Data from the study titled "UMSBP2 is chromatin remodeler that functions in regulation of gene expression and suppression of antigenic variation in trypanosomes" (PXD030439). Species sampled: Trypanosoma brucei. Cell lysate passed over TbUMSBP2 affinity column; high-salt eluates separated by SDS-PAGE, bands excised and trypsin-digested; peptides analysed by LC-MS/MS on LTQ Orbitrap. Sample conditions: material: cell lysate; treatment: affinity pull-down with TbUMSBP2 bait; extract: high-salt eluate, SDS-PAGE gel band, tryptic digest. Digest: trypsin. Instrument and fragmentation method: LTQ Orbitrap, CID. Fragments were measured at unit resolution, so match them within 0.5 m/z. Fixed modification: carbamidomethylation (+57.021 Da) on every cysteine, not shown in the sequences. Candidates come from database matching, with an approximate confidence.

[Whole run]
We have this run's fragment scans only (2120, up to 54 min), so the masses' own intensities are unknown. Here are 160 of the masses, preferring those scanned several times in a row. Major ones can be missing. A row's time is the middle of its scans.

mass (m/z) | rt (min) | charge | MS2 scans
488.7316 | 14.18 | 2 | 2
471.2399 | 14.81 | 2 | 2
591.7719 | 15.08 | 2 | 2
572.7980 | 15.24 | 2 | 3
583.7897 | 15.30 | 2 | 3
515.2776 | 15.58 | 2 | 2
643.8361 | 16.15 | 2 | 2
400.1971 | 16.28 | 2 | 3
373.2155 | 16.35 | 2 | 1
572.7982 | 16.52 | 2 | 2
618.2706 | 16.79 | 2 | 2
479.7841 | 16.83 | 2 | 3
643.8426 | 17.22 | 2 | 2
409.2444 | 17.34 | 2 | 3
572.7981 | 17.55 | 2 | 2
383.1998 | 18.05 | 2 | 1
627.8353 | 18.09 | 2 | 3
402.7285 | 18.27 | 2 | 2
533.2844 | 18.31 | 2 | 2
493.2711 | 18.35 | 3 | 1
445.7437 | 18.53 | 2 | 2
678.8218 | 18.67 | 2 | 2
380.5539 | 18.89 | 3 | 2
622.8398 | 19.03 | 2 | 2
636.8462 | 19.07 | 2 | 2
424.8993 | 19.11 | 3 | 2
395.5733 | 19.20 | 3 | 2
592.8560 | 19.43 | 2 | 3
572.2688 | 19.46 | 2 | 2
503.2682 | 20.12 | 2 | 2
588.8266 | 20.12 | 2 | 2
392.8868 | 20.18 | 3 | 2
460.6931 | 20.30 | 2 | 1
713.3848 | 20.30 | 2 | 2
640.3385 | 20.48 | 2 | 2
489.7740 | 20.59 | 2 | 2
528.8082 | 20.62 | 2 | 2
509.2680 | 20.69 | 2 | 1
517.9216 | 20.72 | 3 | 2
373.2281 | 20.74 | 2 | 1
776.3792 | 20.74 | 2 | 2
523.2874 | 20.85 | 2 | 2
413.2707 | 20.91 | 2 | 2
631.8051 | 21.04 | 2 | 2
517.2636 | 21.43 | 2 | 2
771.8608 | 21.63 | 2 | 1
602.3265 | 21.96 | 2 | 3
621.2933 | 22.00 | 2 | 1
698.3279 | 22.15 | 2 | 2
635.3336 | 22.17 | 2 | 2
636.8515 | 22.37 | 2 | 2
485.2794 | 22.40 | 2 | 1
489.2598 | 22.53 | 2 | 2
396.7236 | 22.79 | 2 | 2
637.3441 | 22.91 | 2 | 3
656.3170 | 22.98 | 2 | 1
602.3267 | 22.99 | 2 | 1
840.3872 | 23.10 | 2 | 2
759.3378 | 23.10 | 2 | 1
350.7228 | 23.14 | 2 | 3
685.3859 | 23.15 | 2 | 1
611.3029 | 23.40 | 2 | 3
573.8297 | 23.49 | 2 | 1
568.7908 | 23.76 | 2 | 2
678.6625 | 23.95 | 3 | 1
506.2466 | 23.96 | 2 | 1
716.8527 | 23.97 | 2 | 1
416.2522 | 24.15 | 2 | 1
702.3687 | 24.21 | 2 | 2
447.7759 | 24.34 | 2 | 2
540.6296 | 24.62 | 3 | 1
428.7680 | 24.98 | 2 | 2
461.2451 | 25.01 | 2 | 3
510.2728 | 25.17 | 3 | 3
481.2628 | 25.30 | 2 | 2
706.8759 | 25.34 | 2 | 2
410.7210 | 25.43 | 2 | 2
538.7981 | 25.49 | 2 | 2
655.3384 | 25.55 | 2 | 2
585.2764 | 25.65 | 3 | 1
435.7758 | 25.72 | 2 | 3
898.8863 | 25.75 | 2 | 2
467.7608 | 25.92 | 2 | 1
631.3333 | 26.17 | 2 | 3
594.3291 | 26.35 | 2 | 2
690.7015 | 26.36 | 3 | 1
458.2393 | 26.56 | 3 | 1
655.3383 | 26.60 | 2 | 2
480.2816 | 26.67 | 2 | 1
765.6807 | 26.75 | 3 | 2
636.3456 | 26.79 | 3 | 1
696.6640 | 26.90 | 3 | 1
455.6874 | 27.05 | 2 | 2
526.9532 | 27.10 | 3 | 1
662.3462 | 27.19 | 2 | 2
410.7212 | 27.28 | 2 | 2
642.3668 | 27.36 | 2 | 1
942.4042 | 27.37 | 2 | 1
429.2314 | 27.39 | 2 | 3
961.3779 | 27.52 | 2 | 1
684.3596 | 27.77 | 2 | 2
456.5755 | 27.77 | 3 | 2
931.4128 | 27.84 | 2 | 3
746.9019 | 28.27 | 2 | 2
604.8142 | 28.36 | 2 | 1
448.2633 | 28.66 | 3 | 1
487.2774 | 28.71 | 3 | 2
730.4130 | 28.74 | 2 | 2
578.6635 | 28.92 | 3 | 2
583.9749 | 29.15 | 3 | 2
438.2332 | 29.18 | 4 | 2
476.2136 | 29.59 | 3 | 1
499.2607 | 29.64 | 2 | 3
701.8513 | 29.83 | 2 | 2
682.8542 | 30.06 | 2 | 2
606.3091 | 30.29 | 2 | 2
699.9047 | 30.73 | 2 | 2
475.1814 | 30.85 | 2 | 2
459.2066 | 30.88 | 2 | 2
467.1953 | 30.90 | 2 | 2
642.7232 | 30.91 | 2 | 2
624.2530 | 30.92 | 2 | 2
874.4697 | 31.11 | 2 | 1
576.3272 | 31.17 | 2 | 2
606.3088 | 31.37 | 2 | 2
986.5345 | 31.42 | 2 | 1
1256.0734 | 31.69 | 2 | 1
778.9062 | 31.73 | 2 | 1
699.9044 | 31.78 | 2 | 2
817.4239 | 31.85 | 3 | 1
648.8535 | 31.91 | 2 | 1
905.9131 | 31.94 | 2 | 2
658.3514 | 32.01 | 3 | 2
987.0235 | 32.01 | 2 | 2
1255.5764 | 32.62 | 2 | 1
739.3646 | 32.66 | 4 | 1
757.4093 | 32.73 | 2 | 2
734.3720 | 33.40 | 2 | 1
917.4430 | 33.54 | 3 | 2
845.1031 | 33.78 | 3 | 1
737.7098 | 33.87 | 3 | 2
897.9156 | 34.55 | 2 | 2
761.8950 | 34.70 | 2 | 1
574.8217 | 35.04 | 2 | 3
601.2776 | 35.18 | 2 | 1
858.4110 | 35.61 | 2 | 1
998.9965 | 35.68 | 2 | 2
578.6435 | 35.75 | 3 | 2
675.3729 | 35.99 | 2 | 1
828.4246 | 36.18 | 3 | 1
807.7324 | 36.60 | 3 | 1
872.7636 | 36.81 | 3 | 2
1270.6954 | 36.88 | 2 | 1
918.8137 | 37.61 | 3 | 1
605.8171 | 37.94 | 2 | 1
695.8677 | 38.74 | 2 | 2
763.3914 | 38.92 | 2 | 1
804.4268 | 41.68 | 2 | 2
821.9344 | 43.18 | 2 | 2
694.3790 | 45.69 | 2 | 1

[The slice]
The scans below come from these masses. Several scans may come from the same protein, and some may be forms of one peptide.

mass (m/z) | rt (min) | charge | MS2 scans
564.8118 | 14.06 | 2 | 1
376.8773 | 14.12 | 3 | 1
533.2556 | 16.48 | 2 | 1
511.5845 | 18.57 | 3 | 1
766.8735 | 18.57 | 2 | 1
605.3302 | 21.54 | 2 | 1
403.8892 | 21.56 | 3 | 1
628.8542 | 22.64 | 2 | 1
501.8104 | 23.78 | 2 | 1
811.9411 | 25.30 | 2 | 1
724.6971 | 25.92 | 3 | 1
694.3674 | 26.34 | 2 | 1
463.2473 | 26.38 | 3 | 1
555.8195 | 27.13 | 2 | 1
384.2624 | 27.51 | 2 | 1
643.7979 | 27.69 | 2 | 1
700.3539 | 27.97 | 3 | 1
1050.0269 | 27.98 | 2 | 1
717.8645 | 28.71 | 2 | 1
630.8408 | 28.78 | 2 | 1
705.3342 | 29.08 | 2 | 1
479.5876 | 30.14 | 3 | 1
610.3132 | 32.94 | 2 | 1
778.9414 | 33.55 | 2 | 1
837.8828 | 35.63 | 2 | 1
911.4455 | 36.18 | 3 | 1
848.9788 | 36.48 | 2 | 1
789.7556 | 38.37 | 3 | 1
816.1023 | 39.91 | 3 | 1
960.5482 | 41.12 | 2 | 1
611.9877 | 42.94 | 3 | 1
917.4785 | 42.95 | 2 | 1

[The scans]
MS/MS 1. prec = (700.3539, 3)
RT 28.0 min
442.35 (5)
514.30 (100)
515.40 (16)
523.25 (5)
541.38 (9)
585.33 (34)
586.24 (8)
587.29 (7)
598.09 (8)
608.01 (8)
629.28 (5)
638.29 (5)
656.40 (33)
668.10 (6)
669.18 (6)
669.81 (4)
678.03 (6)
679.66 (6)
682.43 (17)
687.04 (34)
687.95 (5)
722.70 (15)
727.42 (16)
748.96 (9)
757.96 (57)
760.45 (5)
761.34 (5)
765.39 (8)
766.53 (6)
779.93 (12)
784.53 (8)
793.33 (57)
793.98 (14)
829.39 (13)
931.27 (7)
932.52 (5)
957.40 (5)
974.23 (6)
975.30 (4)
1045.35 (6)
Fragment annotation: 514.30 [y4] | 585.33 [y5 +A] | 656.40 [y6 +A] | 727.42 [y7 +A] | 779.93 [y15 2+] | 829.39 [y16 2+ +V] | 442.35 [b5] | 541.38 [b6 +V] | 957.40 [b10] | 687.04 [b14 2+] | 722.70 [b15 2+ +A] | 757.96 [b16 2+ +A] | 793.33 [b17 2+ +A] | 678.03 [b14-H2O 2+] | 748.96 [b16-H2O 2+] | 784.53 [b17-H2O 2+] | 515.40 [y4 isotope] | 586.24 [y5 isotope]
Candidate peptides:
1. AVASLVTDEASEQAAAAPQNR [0.90]
Source protein: Flagellar attachment zone protein 1 conserved domain-containing protein (Tb03.27F10.360, Q57WY4)

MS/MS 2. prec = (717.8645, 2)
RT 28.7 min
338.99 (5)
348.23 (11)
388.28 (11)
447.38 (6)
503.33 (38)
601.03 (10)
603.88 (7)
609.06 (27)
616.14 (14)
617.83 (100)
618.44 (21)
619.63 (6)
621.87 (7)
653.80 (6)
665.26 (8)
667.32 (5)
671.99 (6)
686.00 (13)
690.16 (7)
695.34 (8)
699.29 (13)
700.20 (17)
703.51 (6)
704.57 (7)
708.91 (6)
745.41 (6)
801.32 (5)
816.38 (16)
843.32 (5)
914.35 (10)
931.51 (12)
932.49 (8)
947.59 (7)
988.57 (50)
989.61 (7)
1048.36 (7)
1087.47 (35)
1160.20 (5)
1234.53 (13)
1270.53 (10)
Fragment annotation: 388.28 [y3 +LQK] | 503.33 [y4 +D] | 616.14 [y5 +I] | 745.41 [y6 +E] | 816.38 [y7 +A] | 931.51 [y8 +D] | 988.57 [y9 +G] | 1087.47 [y10 +V] | 1234.53 [y11 +M[+15.9949]] | 617.83 [y11 2+] | 667.32 [y12 2+ +V] | 348.23 [b3 +TVM[+15.9949]] | 447.38 [b4 +V] | 690.16 [b7 +GDA] | 609.06 [y11-H2O 2+] | 801.32 [b8-H2O] | 1270.53 [b12-H2O] | 914.35 [b9-H2O or y8-NH3] | 708.91 [precursor-H2O 2+] | 989.61 [y9 isotope]
Candidate peptides:
1. TVM[+15.9949]VGDAEIDLQK [0.99]
Source protein: Nuclear migration protein nudC (Tb07.5F10.150, Q57UQ9)

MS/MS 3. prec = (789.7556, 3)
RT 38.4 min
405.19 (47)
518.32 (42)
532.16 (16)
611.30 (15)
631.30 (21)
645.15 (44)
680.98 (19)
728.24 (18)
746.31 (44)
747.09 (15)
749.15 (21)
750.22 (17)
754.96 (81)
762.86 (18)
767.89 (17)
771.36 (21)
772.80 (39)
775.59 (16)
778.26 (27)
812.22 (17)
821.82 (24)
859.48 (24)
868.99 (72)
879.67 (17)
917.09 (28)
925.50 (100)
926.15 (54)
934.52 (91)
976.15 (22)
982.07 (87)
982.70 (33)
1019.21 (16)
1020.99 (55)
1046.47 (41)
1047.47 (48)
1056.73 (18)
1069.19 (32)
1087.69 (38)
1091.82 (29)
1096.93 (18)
Fragment annotation: 405.19 [y3 +ETR] | 518.32 [y4 +L] | 631.30 [y5 +I] | 746.31 [y6 +D] | 859.48 [y7 +I] | 772.80 [y13 2+] | 821.82 [y14 2+ +P] | 1020.99 [y18 2+] | 1091.82 [y20 2+ +AA] | 611.30 [b7] | 754.96 [b15 2+] | 868.99 [b17 2+ +ID] | 925.50 [b18 2+ +I] | 982.07 [b19 2+ +L] | 1046.47 [b20 2+ +E] | 1096.93 [b21 2+ +T] | 976.15 [y17-H2O 2+] | 680.98 [y11 2+ or y18 3+]
Candidate peptides:
1. NAAAALVDPALKDEEIDILETR [0.99]
Source protein: Uncharacterized protein (Tb11.02.3100, Q385M6)

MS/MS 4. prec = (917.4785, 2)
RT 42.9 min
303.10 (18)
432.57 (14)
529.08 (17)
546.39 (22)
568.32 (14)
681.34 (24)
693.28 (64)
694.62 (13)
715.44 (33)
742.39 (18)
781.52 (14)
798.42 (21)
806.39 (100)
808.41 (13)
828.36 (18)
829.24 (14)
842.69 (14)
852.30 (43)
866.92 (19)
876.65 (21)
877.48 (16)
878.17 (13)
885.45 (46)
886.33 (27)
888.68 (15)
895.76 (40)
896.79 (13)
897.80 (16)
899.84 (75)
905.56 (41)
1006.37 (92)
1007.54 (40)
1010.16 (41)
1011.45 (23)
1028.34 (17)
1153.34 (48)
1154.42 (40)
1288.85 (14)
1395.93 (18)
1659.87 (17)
Fragment annotation: 303.10 [y2 +QR] | 546.39 [y4 +NE] | 693.28 [y5 +M[+15.9949]] | 806.39 [y6 +L] | 905.56 [y7 +V] | 1006.37 [y8 +T] | 1153.34 [y9 +F] | 1395.93 [y11 +EL] | 568.32 [b5] | 681.34 [b6 +L] | 828.36 [b7 +F] | 1028.34 [b9 +TV] | 1288.85 [b11 +LM[+15.9949]] | 1659.87 [b14 +NEQ] | 529.08 [y4-NH3] | 1007.54 [y8 isotope] | 1154.42 [y9 isotope]
Candidate peptides:
1. IPVEELFTVLM[+15.9949]NEQR [0.99]
Source protein: Activator of Hsp90 ATPase AHSA1-like N-terminal domain-containing protein (Tb10.61.3210, Q388M8)

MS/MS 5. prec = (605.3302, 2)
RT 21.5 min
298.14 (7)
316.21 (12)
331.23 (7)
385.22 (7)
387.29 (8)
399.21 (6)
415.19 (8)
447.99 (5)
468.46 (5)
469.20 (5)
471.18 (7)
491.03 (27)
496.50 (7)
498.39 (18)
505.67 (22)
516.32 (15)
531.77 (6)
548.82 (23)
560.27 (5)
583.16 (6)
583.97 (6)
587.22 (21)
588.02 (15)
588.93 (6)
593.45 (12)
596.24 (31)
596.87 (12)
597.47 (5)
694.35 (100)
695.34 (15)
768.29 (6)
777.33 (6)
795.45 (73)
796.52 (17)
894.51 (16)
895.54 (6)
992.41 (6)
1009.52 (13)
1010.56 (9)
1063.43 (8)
Fragment annotation: 331.23 [y3 +LAK] | 468.46 [y4 +H] | 694.35 [y6 +PE] | 795.45 [y7 +T] | 894.51 [y8 +V] | 447.99 [y8 2+] | 1009.52 [y9 +D] | 548.82 [y10 2+ +S] | 316.21 [b3 +LSD] | 415.19 [b4 +V] | 516.32 [b5 +T] | 1063.43 [b10] | 777.33 [y7-H2O] | 298.14 [b3-H2O] | 498.39 [b5-H2O] | 387.29 [a4] | 596.24 [precursor-H2O 2+] | 695.34 [y6 isotope] | 796.52 [y7 isotope] | 895.54 [y8 isotope] | 1010.56 [y9 isotope]
Candidate peptides:
1. LSDVTPEHLAK [0.99]
Source protein: 3-hydroxyisobutyryl-CoA hydrolase (Tb11.01.8200, Q381D8)

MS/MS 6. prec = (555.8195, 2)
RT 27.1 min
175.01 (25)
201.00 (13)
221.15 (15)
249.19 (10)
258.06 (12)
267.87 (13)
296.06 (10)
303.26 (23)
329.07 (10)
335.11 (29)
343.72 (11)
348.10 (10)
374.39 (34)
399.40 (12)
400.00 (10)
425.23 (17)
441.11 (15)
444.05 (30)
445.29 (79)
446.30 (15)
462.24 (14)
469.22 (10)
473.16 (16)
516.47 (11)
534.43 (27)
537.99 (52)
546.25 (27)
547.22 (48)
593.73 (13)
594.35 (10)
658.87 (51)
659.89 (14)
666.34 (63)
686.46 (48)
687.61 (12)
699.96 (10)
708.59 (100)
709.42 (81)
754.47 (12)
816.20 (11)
Fragment annotation: 175.01 [y1 +R] | 303.26 [y2 +K] | 374.39 [y3 +A] | 445.29 [y4 +A] | 686.46 [y6 +QL] | 343.72 [y6 2+] | 444.05 [y8 2+ +AE] | 296.06 [b3 +[-17.0265]-QLA] | 425.23 [b4 +E] | 666.34 [b6 +QL] | 547.22 [precursor-H2O 2+] | 446.30 [y4 isotope] | 687.61 [y6 isotope]
Candidate peptides:
1. [-17.0265]-QLAEQLAAKR [0.99]
Source protein: 60S ribosomal protein L19, putative (Tb07.27E10.210, Q57ZI7)

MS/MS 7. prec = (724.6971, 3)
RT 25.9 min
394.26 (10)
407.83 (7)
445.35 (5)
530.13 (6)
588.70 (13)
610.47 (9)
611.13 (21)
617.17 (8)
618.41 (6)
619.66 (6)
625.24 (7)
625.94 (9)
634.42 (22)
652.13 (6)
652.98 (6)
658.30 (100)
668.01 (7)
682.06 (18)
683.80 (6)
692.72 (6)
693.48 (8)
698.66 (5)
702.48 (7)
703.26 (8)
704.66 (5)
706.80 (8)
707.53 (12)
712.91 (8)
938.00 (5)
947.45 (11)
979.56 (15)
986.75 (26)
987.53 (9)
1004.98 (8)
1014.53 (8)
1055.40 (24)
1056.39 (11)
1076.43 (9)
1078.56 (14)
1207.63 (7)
Fragment annotation: 445.35 [y4] | 703.26 [y6 +EE] | 947.45 [y8 +DE] | 1076.43 [y9 +E] | 588.70 [y10 2+ +V] | 938.00 [y16 2+] | 625.94 [y16 3+] | 986.75 [y17 2+ +P] | 658.30 [y17 3+] | 682.06 [y18 3+ +A] | 1078.56 [b10-H2O] | 1207.63 [b11-H2O]
Candidate peptides:
1. EAPVSRVEEVEDEEEVKAK [0.90]
Source protein: Nuclear migration protein nudC (Tb07.5F10.150, Q57UQ9)

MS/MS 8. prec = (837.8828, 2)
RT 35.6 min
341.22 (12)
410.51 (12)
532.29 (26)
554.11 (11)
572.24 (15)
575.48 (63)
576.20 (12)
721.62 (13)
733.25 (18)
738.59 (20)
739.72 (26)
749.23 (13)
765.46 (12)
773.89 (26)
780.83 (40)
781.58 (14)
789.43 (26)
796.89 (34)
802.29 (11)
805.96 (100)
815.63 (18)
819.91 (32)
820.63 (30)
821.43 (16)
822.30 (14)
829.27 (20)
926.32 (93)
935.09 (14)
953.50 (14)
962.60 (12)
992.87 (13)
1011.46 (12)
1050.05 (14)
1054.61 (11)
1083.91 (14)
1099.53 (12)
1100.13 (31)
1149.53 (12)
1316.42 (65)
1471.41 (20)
Fragment annotation: 532.29 [y5] | 1054.61 [y9] | 1316.42 [y11 +DF] | 780.83 [y13 2+ +PF] | 1471.41 [b12] | 341.22 [b3-H2O]
Candidate peptides:
1. NPFDFM[+15.9949]DM[+15.9949]ISLQGK [0.90]
Source protein: Ribonucleoside-diphosphate reductase small chain (RNR2, O15910)

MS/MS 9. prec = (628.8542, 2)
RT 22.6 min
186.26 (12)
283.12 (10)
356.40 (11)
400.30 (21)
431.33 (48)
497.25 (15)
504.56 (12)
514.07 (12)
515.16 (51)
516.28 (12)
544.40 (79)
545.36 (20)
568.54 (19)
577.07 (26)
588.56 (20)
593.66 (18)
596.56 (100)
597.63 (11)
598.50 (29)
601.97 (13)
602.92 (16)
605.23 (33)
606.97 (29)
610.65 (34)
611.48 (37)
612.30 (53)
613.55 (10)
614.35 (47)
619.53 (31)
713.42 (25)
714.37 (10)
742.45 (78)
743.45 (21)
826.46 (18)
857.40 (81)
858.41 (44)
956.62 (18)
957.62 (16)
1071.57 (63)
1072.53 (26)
Fragment annotation: 431.33 [y3 +QQR] | 544.40 [y4 +L] | 742.45 [y6 +VV] | 857.40 [y7 +D] | 956.62 [y8 +V] | 1071.57 [y9 +D] | 186.26 [b2 +GK] | 400.30 [b4 +DV] | 515.16 [b5 +D] | 614.35 [b6 +V] | 713.42 [b7 +V] | 826.46 [b8 +L] | 283.12 [b3-H2O] | 497.25 [b5-H2O] | 619.53 [precursor-H2O 2+] | 516.28 [b5 isotope] | 545.36 [y4 isotope] | 714.37 [b7 isotope] | 743.45 [y6 isotope] | 858.41 [y7 isotope] | 1072.53 [y9 isotope]
Candidate peptides:
1. GKDVDVVLQQR [0.99]
Source protein: Nuclear migration protein nudC (Tb07.5F10.150, Q57UQ9)

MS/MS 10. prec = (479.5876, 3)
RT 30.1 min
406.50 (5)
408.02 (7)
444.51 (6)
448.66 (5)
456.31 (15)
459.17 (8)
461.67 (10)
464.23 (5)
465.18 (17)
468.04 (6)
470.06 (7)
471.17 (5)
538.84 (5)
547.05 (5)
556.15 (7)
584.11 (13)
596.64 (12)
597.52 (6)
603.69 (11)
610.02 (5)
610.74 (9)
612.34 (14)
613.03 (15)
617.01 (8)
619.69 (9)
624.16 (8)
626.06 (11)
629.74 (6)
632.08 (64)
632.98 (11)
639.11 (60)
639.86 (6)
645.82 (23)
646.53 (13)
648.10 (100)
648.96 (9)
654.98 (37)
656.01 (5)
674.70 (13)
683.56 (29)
Fragment annotation: -
Candidate peptides: no reliable match

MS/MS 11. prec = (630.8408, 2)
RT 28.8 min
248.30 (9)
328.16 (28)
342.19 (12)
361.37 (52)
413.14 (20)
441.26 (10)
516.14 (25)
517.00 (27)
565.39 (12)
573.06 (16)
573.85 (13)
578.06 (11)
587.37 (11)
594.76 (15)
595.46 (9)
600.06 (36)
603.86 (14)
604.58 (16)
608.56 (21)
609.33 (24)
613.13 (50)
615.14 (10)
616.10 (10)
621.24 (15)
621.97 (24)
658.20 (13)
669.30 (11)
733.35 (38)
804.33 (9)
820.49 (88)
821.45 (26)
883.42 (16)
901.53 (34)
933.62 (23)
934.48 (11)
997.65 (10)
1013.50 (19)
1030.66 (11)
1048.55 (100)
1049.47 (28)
Fragment annotation: 248.30 [y2 +TK] | 361.37 [y3 +I] | 604.58 [y5 +NE] | 733.35 [y6 +E] | 820.49 [y7 +S] | 933.62 [y8 +L] | 1048.55 [y9 +D] | 328.16 [b3 +VLD] | 441.26 [b4 +L] | 1013.50 [b9] | 587.37 [y5-NH3] | 883.42 [b8-NH3] | 621.97 [precursor-H2O 2+] | 821.45 [y7 isotope] | 934.48 [y8 isotope] | 1049.47 [y9 isotope]
Candidate peptides:
1. VLDLSENEITK [0.99]
Source protein: Leucine-rich repeat protein (LRRP) (Tb11.01.0680, Q384D3)

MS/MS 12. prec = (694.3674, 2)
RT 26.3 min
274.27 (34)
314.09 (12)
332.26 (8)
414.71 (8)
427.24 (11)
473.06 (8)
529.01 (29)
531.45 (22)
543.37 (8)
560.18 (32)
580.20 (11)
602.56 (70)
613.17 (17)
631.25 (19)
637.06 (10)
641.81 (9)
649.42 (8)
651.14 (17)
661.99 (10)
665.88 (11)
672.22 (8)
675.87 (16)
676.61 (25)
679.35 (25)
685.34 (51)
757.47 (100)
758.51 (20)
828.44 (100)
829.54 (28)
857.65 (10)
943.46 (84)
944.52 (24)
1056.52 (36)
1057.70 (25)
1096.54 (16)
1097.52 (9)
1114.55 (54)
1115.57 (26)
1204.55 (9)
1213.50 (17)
Fragment annotation: 274.27 [y2 +VR] | 531.45 [y4 +KE] | 757.47 [y6 +PE] | 828.44 [y7 +A] | 414.71 [y7 2+] | 943.46 [y8 +D] | 1056.52 [y9 +L] | 529.01 [y9 2+] | 602.56 [y10 2+ +F] | 651.14 [y11 2+ +P] | 332.26 [b3 +SPF] | 560.18 [b5 +LD] | 631.25 [b6 +A] | 1114.55 [b10] | 1213.50 [b11 +V] | 314.09 [b3-H2O] | 427.24 [b4-H2O] | 543.37 [b5-NH3] | 613.17 [b6-H2O] | 1096.54 [b10-H2O] | 685.34 [precursor-H2O 2+] | 758.51 [y6 isotope] | 829.54 [y7 isotope] | 944.52 [y8 isotope] | 1057.70 [y9 isotope] | 1115.57 [b10 isotope]
Candidate peptides:
1. SPFLDAPEKEVR [0.99]
Source protein: protein-serine/threonine phosphatase (Tb05.30H13.1000, Q57V97)

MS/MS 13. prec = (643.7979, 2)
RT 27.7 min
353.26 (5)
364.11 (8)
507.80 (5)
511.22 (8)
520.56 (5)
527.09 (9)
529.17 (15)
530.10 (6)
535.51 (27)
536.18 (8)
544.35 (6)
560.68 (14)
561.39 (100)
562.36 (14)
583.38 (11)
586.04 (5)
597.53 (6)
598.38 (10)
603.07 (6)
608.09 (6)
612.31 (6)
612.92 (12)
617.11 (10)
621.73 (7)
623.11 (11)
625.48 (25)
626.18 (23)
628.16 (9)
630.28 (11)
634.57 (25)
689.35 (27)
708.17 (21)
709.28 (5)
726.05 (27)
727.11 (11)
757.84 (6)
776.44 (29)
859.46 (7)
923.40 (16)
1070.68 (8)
Fragment annotation: 561.39 [y5] | 689.35 [y6 +Q] | 776.44 [y7 +S] | 923.40 [y8 +F] | 1070.68 [y9 +F] | 364.11 [b3 +TDF] | 511.22 [b4 +F] | 598.38 [b5 +S] | 544.35 [y5-NH3] | 708.17 [b6-H2O] | 562.36 [y5 isotope]
Candidate peptides:
1. TDFFSQPAM[+15.9949]AR [0.99]
Source protein: Nuclear migration protein nudC (Tb07.5F10.150, Q57UQ9)

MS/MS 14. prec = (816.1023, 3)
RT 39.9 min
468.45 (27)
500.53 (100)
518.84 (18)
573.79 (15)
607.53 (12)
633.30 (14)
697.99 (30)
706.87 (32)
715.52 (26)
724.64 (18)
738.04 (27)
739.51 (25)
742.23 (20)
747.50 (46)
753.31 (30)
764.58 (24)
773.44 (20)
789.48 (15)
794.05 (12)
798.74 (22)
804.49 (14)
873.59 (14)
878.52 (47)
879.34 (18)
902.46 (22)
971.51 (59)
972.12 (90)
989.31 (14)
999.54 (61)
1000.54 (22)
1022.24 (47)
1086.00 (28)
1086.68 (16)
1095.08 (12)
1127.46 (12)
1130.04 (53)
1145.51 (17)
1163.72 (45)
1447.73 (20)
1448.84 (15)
Fragment annotation: 902.46 [y7] | 999.54 [y8 +P] | 573.79 [y9 2+ +F] | 873.59 [y14 2+] | 971.51 [y16 2+ +PV] | 1022.24 [y17 2+ +T] | 1086.00 [y18 2+ +Q] | 1130.04 [y19 2+ +S] | 1447.73 [b13] | 500.53 [y8 2+ or b10 2+] | 724.64 [b13 2+ or y18 3+] | 1448.84 [b13 isotope]
Candidate peptides:
1. TSSQTPVVVTHYFPPELIQFR [0.90]
Source protein: Uncharacterized protein (Tb08.29O4.240, Q57VP0)

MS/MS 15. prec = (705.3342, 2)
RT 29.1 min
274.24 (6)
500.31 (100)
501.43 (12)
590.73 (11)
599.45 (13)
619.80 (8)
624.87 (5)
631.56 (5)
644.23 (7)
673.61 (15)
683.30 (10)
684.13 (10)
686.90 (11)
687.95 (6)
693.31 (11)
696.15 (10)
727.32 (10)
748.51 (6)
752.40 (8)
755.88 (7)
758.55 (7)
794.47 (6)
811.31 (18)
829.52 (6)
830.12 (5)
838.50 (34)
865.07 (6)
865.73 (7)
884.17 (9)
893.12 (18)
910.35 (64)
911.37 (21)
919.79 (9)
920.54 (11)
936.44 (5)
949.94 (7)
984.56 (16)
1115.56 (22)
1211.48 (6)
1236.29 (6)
Fragment annotation: 274.24 [y2 +VR] | 500.31 [y4 +PE] | 599.45 [y5 +V] | 727.32 [y6 +Q] | 1115.56 [y9 +CEV] | 683.30 [b5] | 811.31 [b6 +Q] | 910.35 [b7 +V] | 696.15 [precursor-H2O 2+] | 501.43 [y4 isotope] | 911.37 [b7 isotope]
Candidate peptides:
1. FM[+15.9949]CEVQVPEVR [0.99]
Source protein: Ribonucleoside-diphosphate reductase small chain (RNR2, O15910)

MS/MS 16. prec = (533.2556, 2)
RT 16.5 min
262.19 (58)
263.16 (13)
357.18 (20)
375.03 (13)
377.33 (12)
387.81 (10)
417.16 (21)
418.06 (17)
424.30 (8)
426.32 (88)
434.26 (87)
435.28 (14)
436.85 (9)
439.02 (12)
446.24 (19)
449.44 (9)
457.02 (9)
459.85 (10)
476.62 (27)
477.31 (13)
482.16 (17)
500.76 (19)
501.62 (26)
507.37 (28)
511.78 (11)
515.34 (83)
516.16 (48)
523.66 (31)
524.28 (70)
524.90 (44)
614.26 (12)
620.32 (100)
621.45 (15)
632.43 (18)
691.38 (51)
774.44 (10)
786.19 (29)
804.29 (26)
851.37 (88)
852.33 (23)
Fragment annotation: 262.19 [y2 +SR] | 377.33 [y3 +D] | 434.26 [y4 +G] | 620.32 [y6 +SV] | 691.38 [y7 +A] | 851.37 [y8 +C] | 426.32 [y8 2+] | 446.24 [b4] | 632.43 [b6 +SV] | 804.29 [b8 +GD] | 417.16 [y4-NH3] | 357.18 [b3-H2O] | 614.26 [b6-H2O] | 524.28 [precursor-H2O 2+] | 435.28 [y4 isotope] | 621.45 [y6 isotope] | 852.33 [y8 isotope]
Candidate peptides:
1. ITCASVGDSR [0.99]
Source protein: protein-serine/threonine phosphatase (Tb05.30H13.1000, Q57V97)

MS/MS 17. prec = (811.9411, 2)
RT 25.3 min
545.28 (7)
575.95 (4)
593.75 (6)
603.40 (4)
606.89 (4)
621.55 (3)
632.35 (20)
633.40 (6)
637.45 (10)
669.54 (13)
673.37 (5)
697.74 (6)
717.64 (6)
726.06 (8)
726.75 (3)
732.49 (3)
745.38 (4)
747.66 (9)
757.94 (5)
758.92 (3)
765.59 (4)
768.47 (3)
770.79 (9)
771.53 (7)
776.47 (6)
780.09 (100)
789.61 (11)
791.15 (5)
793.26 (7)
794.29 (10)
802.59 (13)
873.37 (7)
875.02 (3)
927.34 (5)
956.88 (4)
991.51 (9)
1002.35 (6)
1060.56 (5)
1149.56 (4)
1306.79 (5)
Fragment annotation: 545.28 [y5] | 632.35 [y6 +S] | 745.38 [y7 +L] | 1149.56 [y10 +M[+15.9949]EK] | 669.54 [y12 2+ +ST] | 726.06 [y13 2+ +I] | 991.51 [b9] | 1060.56 [b10-H2O] | 802.59 [precursor-H2O 2+] | 633.40 [y6 isotope]
Candidate peptides:
1. TAISTM[+15.9949]EKLSPTSLK [0.99]
Source protein: 3-hydroxyisobutyryl-CoA hydrolase (Tb11.01.8200, Q381D8)

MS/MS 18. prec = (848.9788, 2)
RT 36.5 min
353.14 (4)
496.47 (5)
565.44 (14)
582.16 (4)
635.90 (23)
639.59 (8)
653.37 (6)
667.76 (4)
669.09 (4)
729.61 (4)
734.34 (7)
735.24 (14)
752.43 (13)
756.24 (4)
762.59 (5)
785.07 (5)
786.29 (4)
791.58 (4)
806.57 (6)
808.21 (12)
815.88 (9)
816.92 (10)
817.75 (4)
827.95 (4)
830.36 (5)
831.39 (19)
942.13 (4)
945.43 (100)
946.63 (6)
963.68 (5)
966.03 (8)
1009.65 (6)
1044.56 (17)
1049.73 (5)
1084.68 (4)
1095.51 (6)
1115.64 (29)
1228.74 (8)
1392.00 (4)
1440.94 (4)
Fragment annotation: 945.43 [y8] | 1044.56 [y9 +V] | 1115.64 [y10 +A] | 1228.74 [y11 +I] | 1440.94 [y13 +LV] | 785.07 [y14 2+ +Q] | 653.37 [b6] | 752.43 [b7 +V] | 830.36 [y7-H2O] | 831.39 [y7-NH3] | 353.14 [b3-NH3] | 565.44 [b5-NH3] | 734.34 [b7-H2O]
Candidate peptides:
1. QQLVIAVPDVVM[+15.9949]VNR [0.90]
Source protein: protein-serine/threonine phosphatase (Tb05.30H13.1000, Q57V97)

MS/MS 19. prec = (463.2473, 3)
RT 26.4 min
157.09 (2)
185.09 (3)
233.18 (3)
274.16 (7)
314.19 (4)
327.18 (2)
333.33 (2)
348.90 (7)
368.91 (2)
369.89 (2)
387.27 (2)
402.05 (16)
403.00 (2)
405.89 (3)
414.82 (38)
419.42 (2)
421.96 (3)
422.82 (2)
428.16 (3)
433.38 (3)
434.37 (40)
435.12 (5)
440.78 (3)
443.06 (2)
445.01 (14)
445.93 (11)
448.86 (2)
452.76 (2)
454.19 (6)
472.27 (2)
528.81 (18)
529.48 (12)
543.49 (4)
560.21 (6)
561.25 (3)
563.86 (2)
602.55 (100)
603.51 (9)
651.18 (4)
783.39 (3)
Same neutral mass as scan 12, at another charge and at about the same time. Recurring here: that scan's b5, y2, y7 2+, y9 2+ and y10 2+.
Fragment annotation: 274.16 [y2 +VR] | 414.82 [y7 2+] | 528.81 [y9 2+ +LD] | 602.55 [y10 2+ +F] | 402.05 [y10 3+] | 434.37 [y11 3+ +P] | 185.09 [b2 +SP] | 445.01 [b4 +FL] | 560.21 [b5 +D] | 314.19 [b3-H2O] | 561.25 [b5 isotope]
Candidate peptides:
1. SPFLDAPEKEVR [0.99]
Source protein: protein-serine/threonine phosphatase (Tb05.30H13.1000, Q57V97)

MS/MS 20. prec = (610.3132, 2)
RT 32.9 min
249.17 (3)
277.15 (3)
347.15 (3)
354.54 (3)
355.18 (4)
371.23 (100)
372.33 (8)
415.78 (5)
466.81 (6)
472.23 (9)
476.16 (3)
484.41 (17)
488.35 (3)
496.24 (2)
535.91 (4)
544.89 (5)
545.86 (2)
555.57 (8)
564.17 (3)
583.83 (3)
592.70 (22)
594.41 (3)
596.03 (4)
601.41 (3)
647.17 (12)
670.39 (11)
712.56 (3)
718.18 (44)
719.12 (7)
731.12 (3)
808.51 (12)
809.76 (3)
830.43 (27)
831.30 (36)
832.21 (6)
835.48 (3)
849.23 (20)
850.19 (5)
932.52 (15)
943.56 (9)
Fragment annotation: 371.23 [y3 +PVR] | 484.41 [y4 +L] | 555.57 [y5 +A] | 670.39 [y6 +D] | 830.43 [y7 +C] | 415.78 [y7 2+] | 943.56 [y8 +I] | 472.23 [y8 2+] | 277.15 [b2 +EF] | 849.23 [b7] | 647.17 [b5-H2O] | 718.18 [b6-H2O] | 831.30 [b7-H2O] | 249.17 [a2] | 601.41 [precursor-H2O 2+] | 719.12 [b6-H2O isotope] | 832.21 [b7-H2O isotope] | 850.19 [b7 isotope]
Candidate peptides:
1. EFICDALPVR [0.99]
Source protein: Ribonucleoside-diphosphate reductase small chain (RNR2, O15910)

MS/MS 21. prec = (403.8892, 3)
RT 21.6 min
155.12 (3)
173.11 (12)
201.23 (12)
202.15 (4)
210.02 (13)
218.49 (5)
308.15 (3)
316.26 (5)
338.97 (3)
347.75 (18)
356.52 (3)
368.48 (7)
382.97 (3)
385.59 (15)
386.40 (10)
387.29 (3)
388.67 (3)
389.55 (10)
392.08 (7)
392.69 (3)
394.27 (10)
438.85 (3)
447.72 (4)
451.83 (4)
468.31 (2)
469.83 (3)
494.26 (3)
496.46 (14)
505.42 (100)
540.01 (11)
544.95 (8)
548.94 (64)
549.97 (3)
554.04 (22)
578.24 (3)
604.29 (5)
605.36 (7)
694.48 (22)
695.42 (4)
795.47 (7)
The same neutral mass as scan 5, in a different charge state and at about the same time. Recurring here: scan 5's b3, y4, y6, y7 and y10 2+.
Fragment annotation: 468.31 [y4] | 694.48 [y6 +PE] | 347.75 [y6 2+] | 795.47 [y7 +T] | 505.42 [y9 2+ +DV] | 548.94 [y10 2+ +S] | 201.23 [b2 +LS] | 316.26 [b3 +D] | 389.55 [y7-H2O 2+] | 438.85 [y8-H2O 2+] | 496.46 [y9-H2O 2+] | 540.01 [y10-H2O 2+] | 695.42 [y6 isotope]
Candidate peptides:
1. LSDVTPEHLAK [0.99]
Source protein: 3-hydroxyisobutyryl-CoA hydrolase (Tb11.01.8200, Q381D8)

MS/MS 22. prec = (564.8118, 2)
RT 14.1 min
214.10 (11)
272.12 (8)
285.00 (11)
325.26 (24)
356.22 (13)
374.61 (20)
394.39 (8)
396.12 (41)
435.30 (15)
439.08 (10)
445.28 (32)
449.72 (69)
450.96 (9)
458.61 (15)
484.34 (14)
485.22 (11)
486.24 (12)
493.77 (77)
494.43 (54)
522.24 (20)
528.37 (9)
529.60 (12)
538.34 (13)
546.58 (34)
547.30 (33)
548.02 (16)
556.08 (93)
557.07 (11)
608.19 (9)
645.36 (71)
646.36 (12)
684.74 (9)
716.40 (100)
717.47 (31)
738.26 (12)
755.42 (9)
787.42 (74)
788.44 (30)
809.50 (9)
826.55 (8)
Fragment annotation: 445.28 [y4] | 645.36 [y6 +AE] | 716.40 [y7 +A] | 787.42 [y8 +A] | 394.39 [y8 2+] | 493.77 [y10 2+ +AQ] | 214.10 [b3 +AAA] | 484.34 [b6 +QAA] | 755.42 [b9 +AEA] | 826.55 [b10 +A] | 356.22 [y3-H2O] | 396.12 [b5-NH3] | 538.34 [b7-NH3] | 738.26 [b9-NH3] | 556.08 [precursor-H2O 2+] | 646.36 [y6 isotope] | 717.47 [y7 isotope] | 788.44 [y8 isotope]
Candidate peptides:
1. AAAQAAAEAAKR [0.99]
Source protein: Nuclear migration protein nudC (Tb07.5F10.150, Q57UQ9)

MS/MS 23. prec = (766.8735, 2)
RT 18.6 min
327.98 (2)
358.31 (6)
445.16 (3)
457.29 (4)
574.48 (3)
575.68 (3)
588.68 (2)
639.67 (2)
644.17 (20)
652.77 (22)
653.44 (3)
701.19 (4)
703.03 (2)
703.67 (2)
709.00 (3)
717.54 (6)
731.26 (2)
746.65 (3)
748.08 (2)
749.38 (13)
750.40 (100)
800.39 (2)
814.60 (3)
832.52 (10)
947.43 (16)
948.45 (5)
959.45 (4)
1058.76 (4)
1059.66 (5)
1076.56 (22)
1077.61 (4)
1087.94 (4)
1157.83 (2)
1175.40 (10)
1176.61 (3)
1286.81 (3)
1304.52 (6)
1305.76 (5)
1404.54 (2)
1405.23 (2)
Against scan 7, this peptide measures about 639.34 Da lighter. Recurring here: scan 7's y4, y8 and y9.
Fragment annotation: 445.16 [y4] | 574.48 [y5 +E] | 832.52 [y7 +EE] | 947.43 [y8 +D] | 1076.56 [y9 +E] | 1175.40 [y10 +V] | 1304.52 [y11 +E] | 652.77 [y11 2+] | 717.54 [y12 2+ +E] | 358.31 [b3 +VEE] | 457.29 [b4 +V] | 701.19 [b6 +ED] | 959.45 [b8 +EE] | 644.17 [y11-H2O 2+ or y11-NH3 2+] | 948.45 [y8 isotope] | 1077.61 [y9 isotope]
Candidate peptides:
1. VEEVEDEEEVKAK [0.99]
Source protein: Nuclear migration protein nudC (Tb07.5F10.150, Q57UQ9)

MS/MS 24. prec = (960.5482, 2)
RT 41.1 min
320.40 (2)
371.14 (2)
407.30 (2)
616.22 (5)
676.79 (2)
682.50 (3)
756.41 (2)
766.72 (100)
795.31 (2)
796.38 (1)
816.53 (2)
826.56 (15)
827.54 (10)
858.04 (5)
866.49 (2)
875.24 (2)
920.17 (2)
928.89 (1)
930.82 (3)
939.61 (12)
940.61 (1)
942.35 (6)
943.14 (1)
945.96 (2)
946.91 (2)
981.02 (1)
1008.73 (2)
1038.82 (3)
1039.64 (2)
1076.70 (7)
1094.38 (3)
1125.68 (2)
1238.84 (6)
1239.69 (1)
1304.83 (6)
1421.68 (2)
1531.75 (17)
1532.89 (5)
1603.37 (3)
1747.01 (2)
Fragment annotation: 616.22 [y6] | 826.56 [y8 +PL] | 939.61 [y9 +L] | 1038.82 [y10 +V] | 1125.68 [y11 +S] | 1238.84 [y12 +L] | 1531.75 [y15 +PPV] | 766.72 [y15 2+] | 866.49 [y17 2+ +TV] | 682.50 [b7] | 795.31 [b8 +L] | 1304.83 [b13] | 1076.70 [b11-H2O] | 796.38 [b8 isotope] | 940.61 [y9 isotope] | 1039.64 [y10 isotope] | 1239.69 [y12 isotope] | 1532.89 [y15 isotope]
Candidate peptides:
1. STTVPPVLSVLPLPSDAAR [0.90]
Source protein: U3 small nucleolar RNA-associated protein 18 (Tb10.6k15.0360, Q389Y4)

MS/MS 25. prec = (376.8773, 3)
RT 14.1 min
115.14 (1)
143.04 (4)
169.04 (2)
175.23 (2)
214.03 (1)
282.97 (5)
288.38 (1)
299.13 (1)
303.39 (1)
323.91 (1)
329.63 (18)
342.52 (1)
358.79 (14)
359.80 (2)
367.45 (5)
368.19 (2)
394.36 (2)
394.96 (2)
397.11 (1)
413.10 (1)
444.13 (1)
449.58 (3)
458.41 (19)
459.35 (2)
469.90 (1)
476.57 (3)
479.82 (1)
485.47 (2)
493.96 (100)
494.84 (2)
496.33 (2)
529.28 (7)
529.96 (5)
Fragment annotation: 358.79 [y7 2+] | 394.36 [y8 2+ +A] | 458.41 [y9 2+ +Q] | 493.96 [y10 2+ +A] | 329.63 [y10 3+] | 529.28 [y11 2+ +A] | 143.04 [b2 +AA]
Candidate peptides:
1. AAAQAAAEAAKR [0.99]
Source protein: Nuclear migration protein nudC (Tb07.5F10.150, Q57UQ9)

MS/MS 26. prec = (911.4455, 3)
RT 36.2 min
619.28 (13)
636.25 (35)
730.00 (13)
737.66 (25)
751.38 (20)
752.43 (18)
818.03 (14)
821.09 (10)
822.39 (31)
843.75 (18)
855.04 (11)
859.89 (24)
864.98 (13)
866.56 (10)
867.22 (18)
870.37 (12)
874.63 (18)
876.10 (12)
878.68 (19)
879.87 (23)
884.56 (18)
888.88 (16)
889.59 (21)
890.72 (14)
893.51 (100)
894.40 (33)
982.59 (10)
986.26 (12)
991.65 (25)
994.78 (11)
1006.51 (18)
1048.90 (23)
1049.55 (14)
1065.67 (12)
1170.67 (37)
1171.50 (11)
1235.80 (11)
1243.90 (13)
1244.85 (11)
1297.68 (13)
Fragment annotation: 636.25 [y6] | 751.38 [y7 +D] | 822.39 [y8 +A] | 893.51 [y9 +A] | 1006.51 [y10 +L] | 1297.68 [y13 +M[+15.9949]GS] | 821.09 [y16 2+ +EDV] | 870.37 [y17 2+ +V] | 878.68 [y25 3+] | 991.65 [b19 2+] | 1048.90 [b20 2+ +D] | 1170.67 [b23 2+ +GGE] | 619.28 [y6-NH3] | 855.04 [b16-H2O 2+] | 982.59 [b19-H2O 2+] | 1243.90 [y24 2+ or b24 2+] | 894.40 [y9 isotope]
Candidate peptides:
1. VFTLKDTSTVEDVM[+15.9949]GSLAADGGEFAR [0.90]
Source protein: 3-hydroxyisobutyryl-CoA hydrolase (Tb11.01.8200, Q381D8)

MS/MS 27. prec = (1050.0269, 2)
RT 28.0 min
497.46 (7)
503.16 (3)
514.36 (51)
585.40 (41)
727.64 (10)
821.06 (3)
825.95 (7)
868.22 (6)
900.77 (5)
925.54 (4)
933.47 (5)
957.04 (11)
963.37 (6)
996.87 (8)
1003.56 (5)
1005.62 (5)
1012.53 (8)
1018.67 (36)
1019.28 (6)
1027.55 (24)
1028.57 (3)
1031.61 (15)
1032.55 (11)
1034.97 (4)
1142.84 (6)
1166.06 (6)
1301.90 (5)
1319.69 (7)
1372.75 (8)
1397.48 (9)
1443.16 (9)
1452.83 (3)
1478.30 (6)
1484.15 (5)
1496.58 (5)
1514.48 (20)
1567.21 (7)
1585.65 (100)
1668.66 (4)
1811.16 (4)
Same neutral mass as scan 1, in a different charge state and at about the same time. The peaks in common include scan 1's y4, y5 and y7.
Fragment annotation: 514.36 [y4] | 585.40 [y5 +A] | 727.64 [y7 +AA] | 1142.84 [y11] | 1301.90 [b13] | 1372.75 [b14 +A] | 1585.65 [b17 +AAA] | 1811.16 [b19 +PQ] | 497.46 [y4-NH3] | 1005.62 [y20-H2O 2+] | 1027.55 [b11-NH3] | 1028.57 [b11-NH3 isotope]
Candidate peptides:
1. AVASLVTDEASEQAAAAPQNR [0.90]
Source protein: Flagellar attachment zone protein 1 conserved domain-containing protein (Tb03.27F10.360, Q57WY4)

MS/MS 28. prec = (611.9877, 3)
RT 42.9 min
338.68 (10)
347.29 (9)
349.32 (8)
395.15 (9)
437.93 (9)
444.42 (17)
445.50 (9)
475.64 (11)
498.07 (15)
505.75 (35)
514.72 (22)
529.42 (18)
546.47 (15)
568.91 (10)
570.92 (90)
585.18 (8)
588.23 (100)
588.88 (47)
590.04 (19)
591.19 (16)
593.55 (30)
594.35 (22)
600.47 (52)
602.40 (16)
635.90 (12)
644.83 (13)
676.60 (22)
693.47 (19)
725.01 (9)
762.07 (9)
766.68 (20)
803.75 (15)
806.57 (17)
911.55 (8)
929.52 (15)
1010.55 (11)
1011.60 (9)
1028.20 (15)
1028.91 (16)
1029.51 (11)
The same neutral mass as scan 4, at another charge and at about the same time. The peaks in common include that scan's y4, y5 and y6.
Fragment annotation: 546.47 [y4] | 693.47 [y5 +M[+15.9949]] | 347.29 [y5 2+] | 806.57 [y6 +L] | 929.52 [b8] | 1028.91 [b9 +V] | 766.68 [b13 2+] | 529.42 [y4-NH3] | 505.75 [b9-H2O 2+]
Candidate peptides:
1. IPVEELFTVLM[+15.9949]NEQR [0.90]
Source protein: Activator of Hsp90 ATPase AHSA1-like N-terminal domain-containing protein (Tb10.61.3210, Q388M8)

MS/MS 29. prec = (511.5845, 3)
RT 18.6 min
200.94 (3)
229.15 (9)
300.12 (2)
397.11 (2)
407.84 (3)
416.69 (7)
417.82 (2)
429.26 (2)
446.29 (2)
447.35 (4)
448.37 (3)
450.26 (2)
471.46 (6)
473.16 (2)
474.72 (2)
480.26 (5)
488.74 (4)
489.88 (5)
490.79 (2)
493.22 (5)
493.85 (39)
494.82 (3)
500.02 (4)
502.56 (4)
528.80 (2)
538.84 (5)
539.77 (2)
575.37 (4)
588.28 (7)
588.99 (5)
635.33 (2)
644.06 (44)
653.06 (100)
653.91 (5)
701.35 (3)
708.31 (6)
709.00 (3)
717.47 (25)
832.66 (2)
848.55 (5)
The same neutral mass as scan 23, in a different charge state and at about the same time. Shared peaks include scan 23's b6, y11 2+ and y12 2+.
Fragment annotation: 416.69 [y7 2+] | 538.84 [y9 2+ +ED] | 588.28 [y10 2+ +V] | 653.06 [y11 2+ +E] | 717.47 [y12 2+ +E] | 229.15 [b2 +VE] | 701.35 [b6] | 480.26 [b8 2+ +EE] | 644.06 [y11-H2O 2+]
Candidate peptides:
1. VEEVEDEEEVKAK [0.99]
Source protein: Nuclear migration protein nudC (Tb07.5F10.150, Q57UQ9)

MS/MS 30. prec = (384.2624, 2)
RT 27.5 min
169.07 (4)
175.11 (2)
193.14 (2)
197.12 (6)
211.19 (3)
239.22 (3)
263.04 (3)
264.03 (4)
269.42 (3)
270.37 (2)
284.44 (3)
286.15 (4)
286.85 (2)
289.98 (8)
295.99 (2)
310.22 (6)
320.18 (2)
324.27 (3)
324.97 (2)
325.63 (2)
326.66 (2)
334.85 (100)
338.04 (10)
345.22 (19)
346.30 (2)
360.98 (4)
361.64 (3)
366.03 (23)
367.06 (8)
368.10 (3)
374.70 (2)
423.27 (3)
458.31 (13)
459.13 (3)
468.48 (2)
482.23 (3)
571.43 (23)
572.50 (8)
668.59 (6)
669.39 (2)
Fragment annotation: 175.11 [y1 +R] | 345.22 [y3 +VA] | 458.31 [y4 +L] | 571.43 [y5 +L] | 668.59 [y6 +P] | 334.85 [y6 2+] | 197.12 [b2 +VP] | 310.22 [b3 +L] | 423.27 [b4 +L] | 169.07 [a2] | 459.13 [y4 isotope] | 572.50 [y5 isotope] | 669.39 [y6 isotope]
Candidate peptides:
1. VPLLVAR [0.95]
Source protein: Nuclear migration protein nudC (Tb07.5F10.150, Q57UQ9)

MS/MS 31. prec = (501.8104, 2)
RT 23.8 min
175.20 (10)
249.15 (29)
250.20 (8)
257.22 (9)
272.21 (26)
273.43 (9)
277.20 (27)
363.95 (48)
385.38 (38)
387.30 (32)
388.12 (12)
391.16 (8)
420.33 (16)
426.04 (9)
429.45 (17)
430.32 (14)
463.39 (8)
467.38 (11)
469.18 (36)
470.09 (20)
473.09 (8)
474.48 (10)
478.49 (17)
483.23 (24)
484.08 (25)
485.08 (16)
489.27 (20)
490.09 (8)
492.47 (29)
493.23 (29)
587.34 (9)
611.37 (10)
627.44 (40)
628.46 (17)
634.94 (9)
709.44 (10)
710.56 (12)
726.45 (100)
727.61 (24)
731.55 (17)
Fragment annotation: 175.20 [y1 +R] | 272.21 [y2 +P] | 385.38 [y3 +L] | 257.22 [y4 2+ +K] | 627.44 [y5 +N] | 726.45 [y6 +V] | 363.95 [y6 2+] | 420.33 [y7 2+ +I] | 277.20 [b2 +YI] | 731.55 [b6] | 709.44 [y6-NH3] | 249.15 [a2] | 628.46 [y5 isotope] | 727.61 [y6 isotope]
Candidate peptides:
1. YIVNKLPR [0.99]
Source protein: Ribonucleoside-diphosphate reductase small chain (RNR2, O15910)

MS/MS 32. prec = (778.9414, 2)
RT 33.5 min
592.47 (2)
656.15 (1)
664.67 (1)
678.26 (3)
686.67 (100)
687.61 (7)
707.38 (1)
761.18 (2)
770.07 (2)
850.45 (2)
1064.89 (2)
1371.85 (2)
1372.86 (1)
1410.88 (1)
Fragment annotation: 850.45 [y8] | 686.67 [y13 2+] | 592.47 [b6] | 1410.88 [b14] | 770.07 [precursor-H2O 2+]
Candidate peptides:
1. GKPPIVDGELFASVK [0.99]
Source protein: Nuclear migration protein nudC (Tb07.5F10.150, Q57UQ9)

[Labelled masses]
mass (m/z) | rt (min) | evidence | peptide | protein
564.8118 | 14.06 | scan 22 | AAAQAAAEAAKR | Tb07.5F10.150
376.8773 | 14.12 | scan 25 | AAAQAAAEAAKR | Tb07.5F10.150
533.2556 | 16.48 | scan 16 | ITCASVGDSR | protein-serine/threonine phosphatase (Q57V97)
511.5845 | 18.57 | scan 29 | VEEVEDEEEVKAK | Tb07.5F10.150
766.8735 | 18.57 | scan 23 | VEEVEDEEEVKAK | Tb07.5F10.150
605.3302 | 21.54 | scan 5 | LSDVTPEHLAK | 3-hydroxyisobutyryl-CoA hydrolase (Q381D8)
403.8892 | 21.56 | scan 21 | LSDVTPEHLAK | 3-hydroxyisobutyryl-CoA hydrolase (Q381D8)
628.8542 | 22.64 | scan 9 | GKDVDVVLQQR | Tb07.5F10.150
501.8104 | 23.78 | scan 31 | YIVNKLPR | RNR2
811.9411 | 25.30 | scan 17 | TAISTM[+15.9949]EKLSPTSLK | 3-hydroxyisobutyryl-CoA hydrolase (Q381D8)
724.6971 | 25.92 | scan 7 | EAPVSRVEEVEDEEEVKAK | Tb07.5F10.150
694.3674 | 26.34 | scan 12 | SPFLDAPEKEVR | protein-serine/threonine phosphatase (Q57V97)
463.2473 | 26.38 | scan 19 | SPFLDAPEKEVR | protein-serine/threonine phosphatase (Q57V97)
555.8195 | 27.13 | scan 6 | [-17.0265]-QLAEQLAAKR | Tb07.27E10.210
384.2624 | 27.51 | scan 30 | VPLLVAR | Tb07.5F10.150
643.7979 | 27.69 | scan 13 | TDFFSQPAM[+15.9949]AR | Tb07.5F10.150
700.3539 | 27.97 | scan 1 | AVASLVTDEASEQAAAAPQNR | Tb03.27F10.360
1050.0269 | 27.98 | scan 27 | AVASLVTDEASEQAAAAPQNR | Tb03.27F10.360
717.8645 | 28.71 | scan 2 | TVM[+15.9949]VGDAEIDLQK | Tb07.5F10.150
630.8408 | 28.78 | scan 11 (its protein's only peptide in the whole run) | VLDLSENEITK | Leucine-rich repeat protein (LRRP) (Q384D3) (rests on one peptide)
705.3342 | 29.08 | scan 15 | FM[+15.9949]CEVQVPEVR | RNR2
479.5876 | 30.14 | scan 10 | not assigned | -
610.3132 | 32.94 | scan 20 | EFICDALPVR | RNR2
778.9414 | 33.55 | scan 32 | GKPPIVDGELFASVK | Tb07.5F10.150
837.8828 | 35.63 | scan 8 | NPFDFM[+15.9949]DM[+15.9949]ISLQGK | RNR2
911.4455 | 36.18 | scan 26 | VFTLKDTSTVEDVM[+15.9949]GSLAADGGEFAR | 3-hydroxyisobutyryl-CoA hydrolase (Q381D8)
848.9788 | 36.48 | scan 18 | QQLVIAVPDVVM[+15.9949]VNR | protein-serine/threonine phosphatase (Q57V97)
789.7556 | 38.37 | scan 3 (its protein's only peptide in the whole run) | NAAAALVDPALKDEEIDILETR | Uncharacterized protein (Q385M6) (rests on one peptide)
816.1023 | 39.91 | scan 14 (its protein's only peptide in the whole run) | TSSQTPVVVTHYFPPELIQFR | Tb08.29O4.240 (rests on one peptide)
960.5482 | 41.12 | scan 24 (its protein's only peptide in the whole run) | STTVPPVLSVLPLPSDAAR | U3 small nucleolar RNA-associated protein 18 (Q389Y4) (rests on one peptide)
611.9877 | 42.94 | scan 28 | IPVEELFTVLM[+15.9949]NEQR | Activator of Hsp90 ATPase AHSA1-like N-terminal domain-containing protein (Q388M8)
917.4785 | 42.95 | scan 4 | IPVEELFTVLM[+15.9949]NEQR | Activator of Hsp90 ATPase AHSA1-like N-terminal domain-containing protein (Q388M8)

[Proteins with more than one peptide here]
- Scans 2, 7, 9, 13, 22, 23, 25, 29, 30 and 32: 8 peptides of Nuclear migration protein nudC (Tb07.5F10.150, Q57UQ9). These scans cover residues 36-46, 70-100, 152-158, 161-171, 179-193 and 222-234 of its 297 residues.
- Scans 5, 17, 21 and 26: 3 peptides of 3-hydroxyisobutyryl-CoA hydrolase (Tb11.01.8200, Q381D8). These scans cover residues 237-277 and 334-344 of its 362 residues.
- Scans 8, 15, 20 and 31: 4 peptides of Ribonucleoside-diphosphate reductase small chain (RNR2, O15910). These scans cover residues 96-106, 226-233, 249-258 and 292-305 of its 337 residues.
- Scans 12, 16, 18 and 19: 3 peptides of protein-serine/threonine phosphatase (Tb05.30H13.1000, Q57V97). These scans cover residues 133-144, 262-271 and 335-349 of its 425 residues.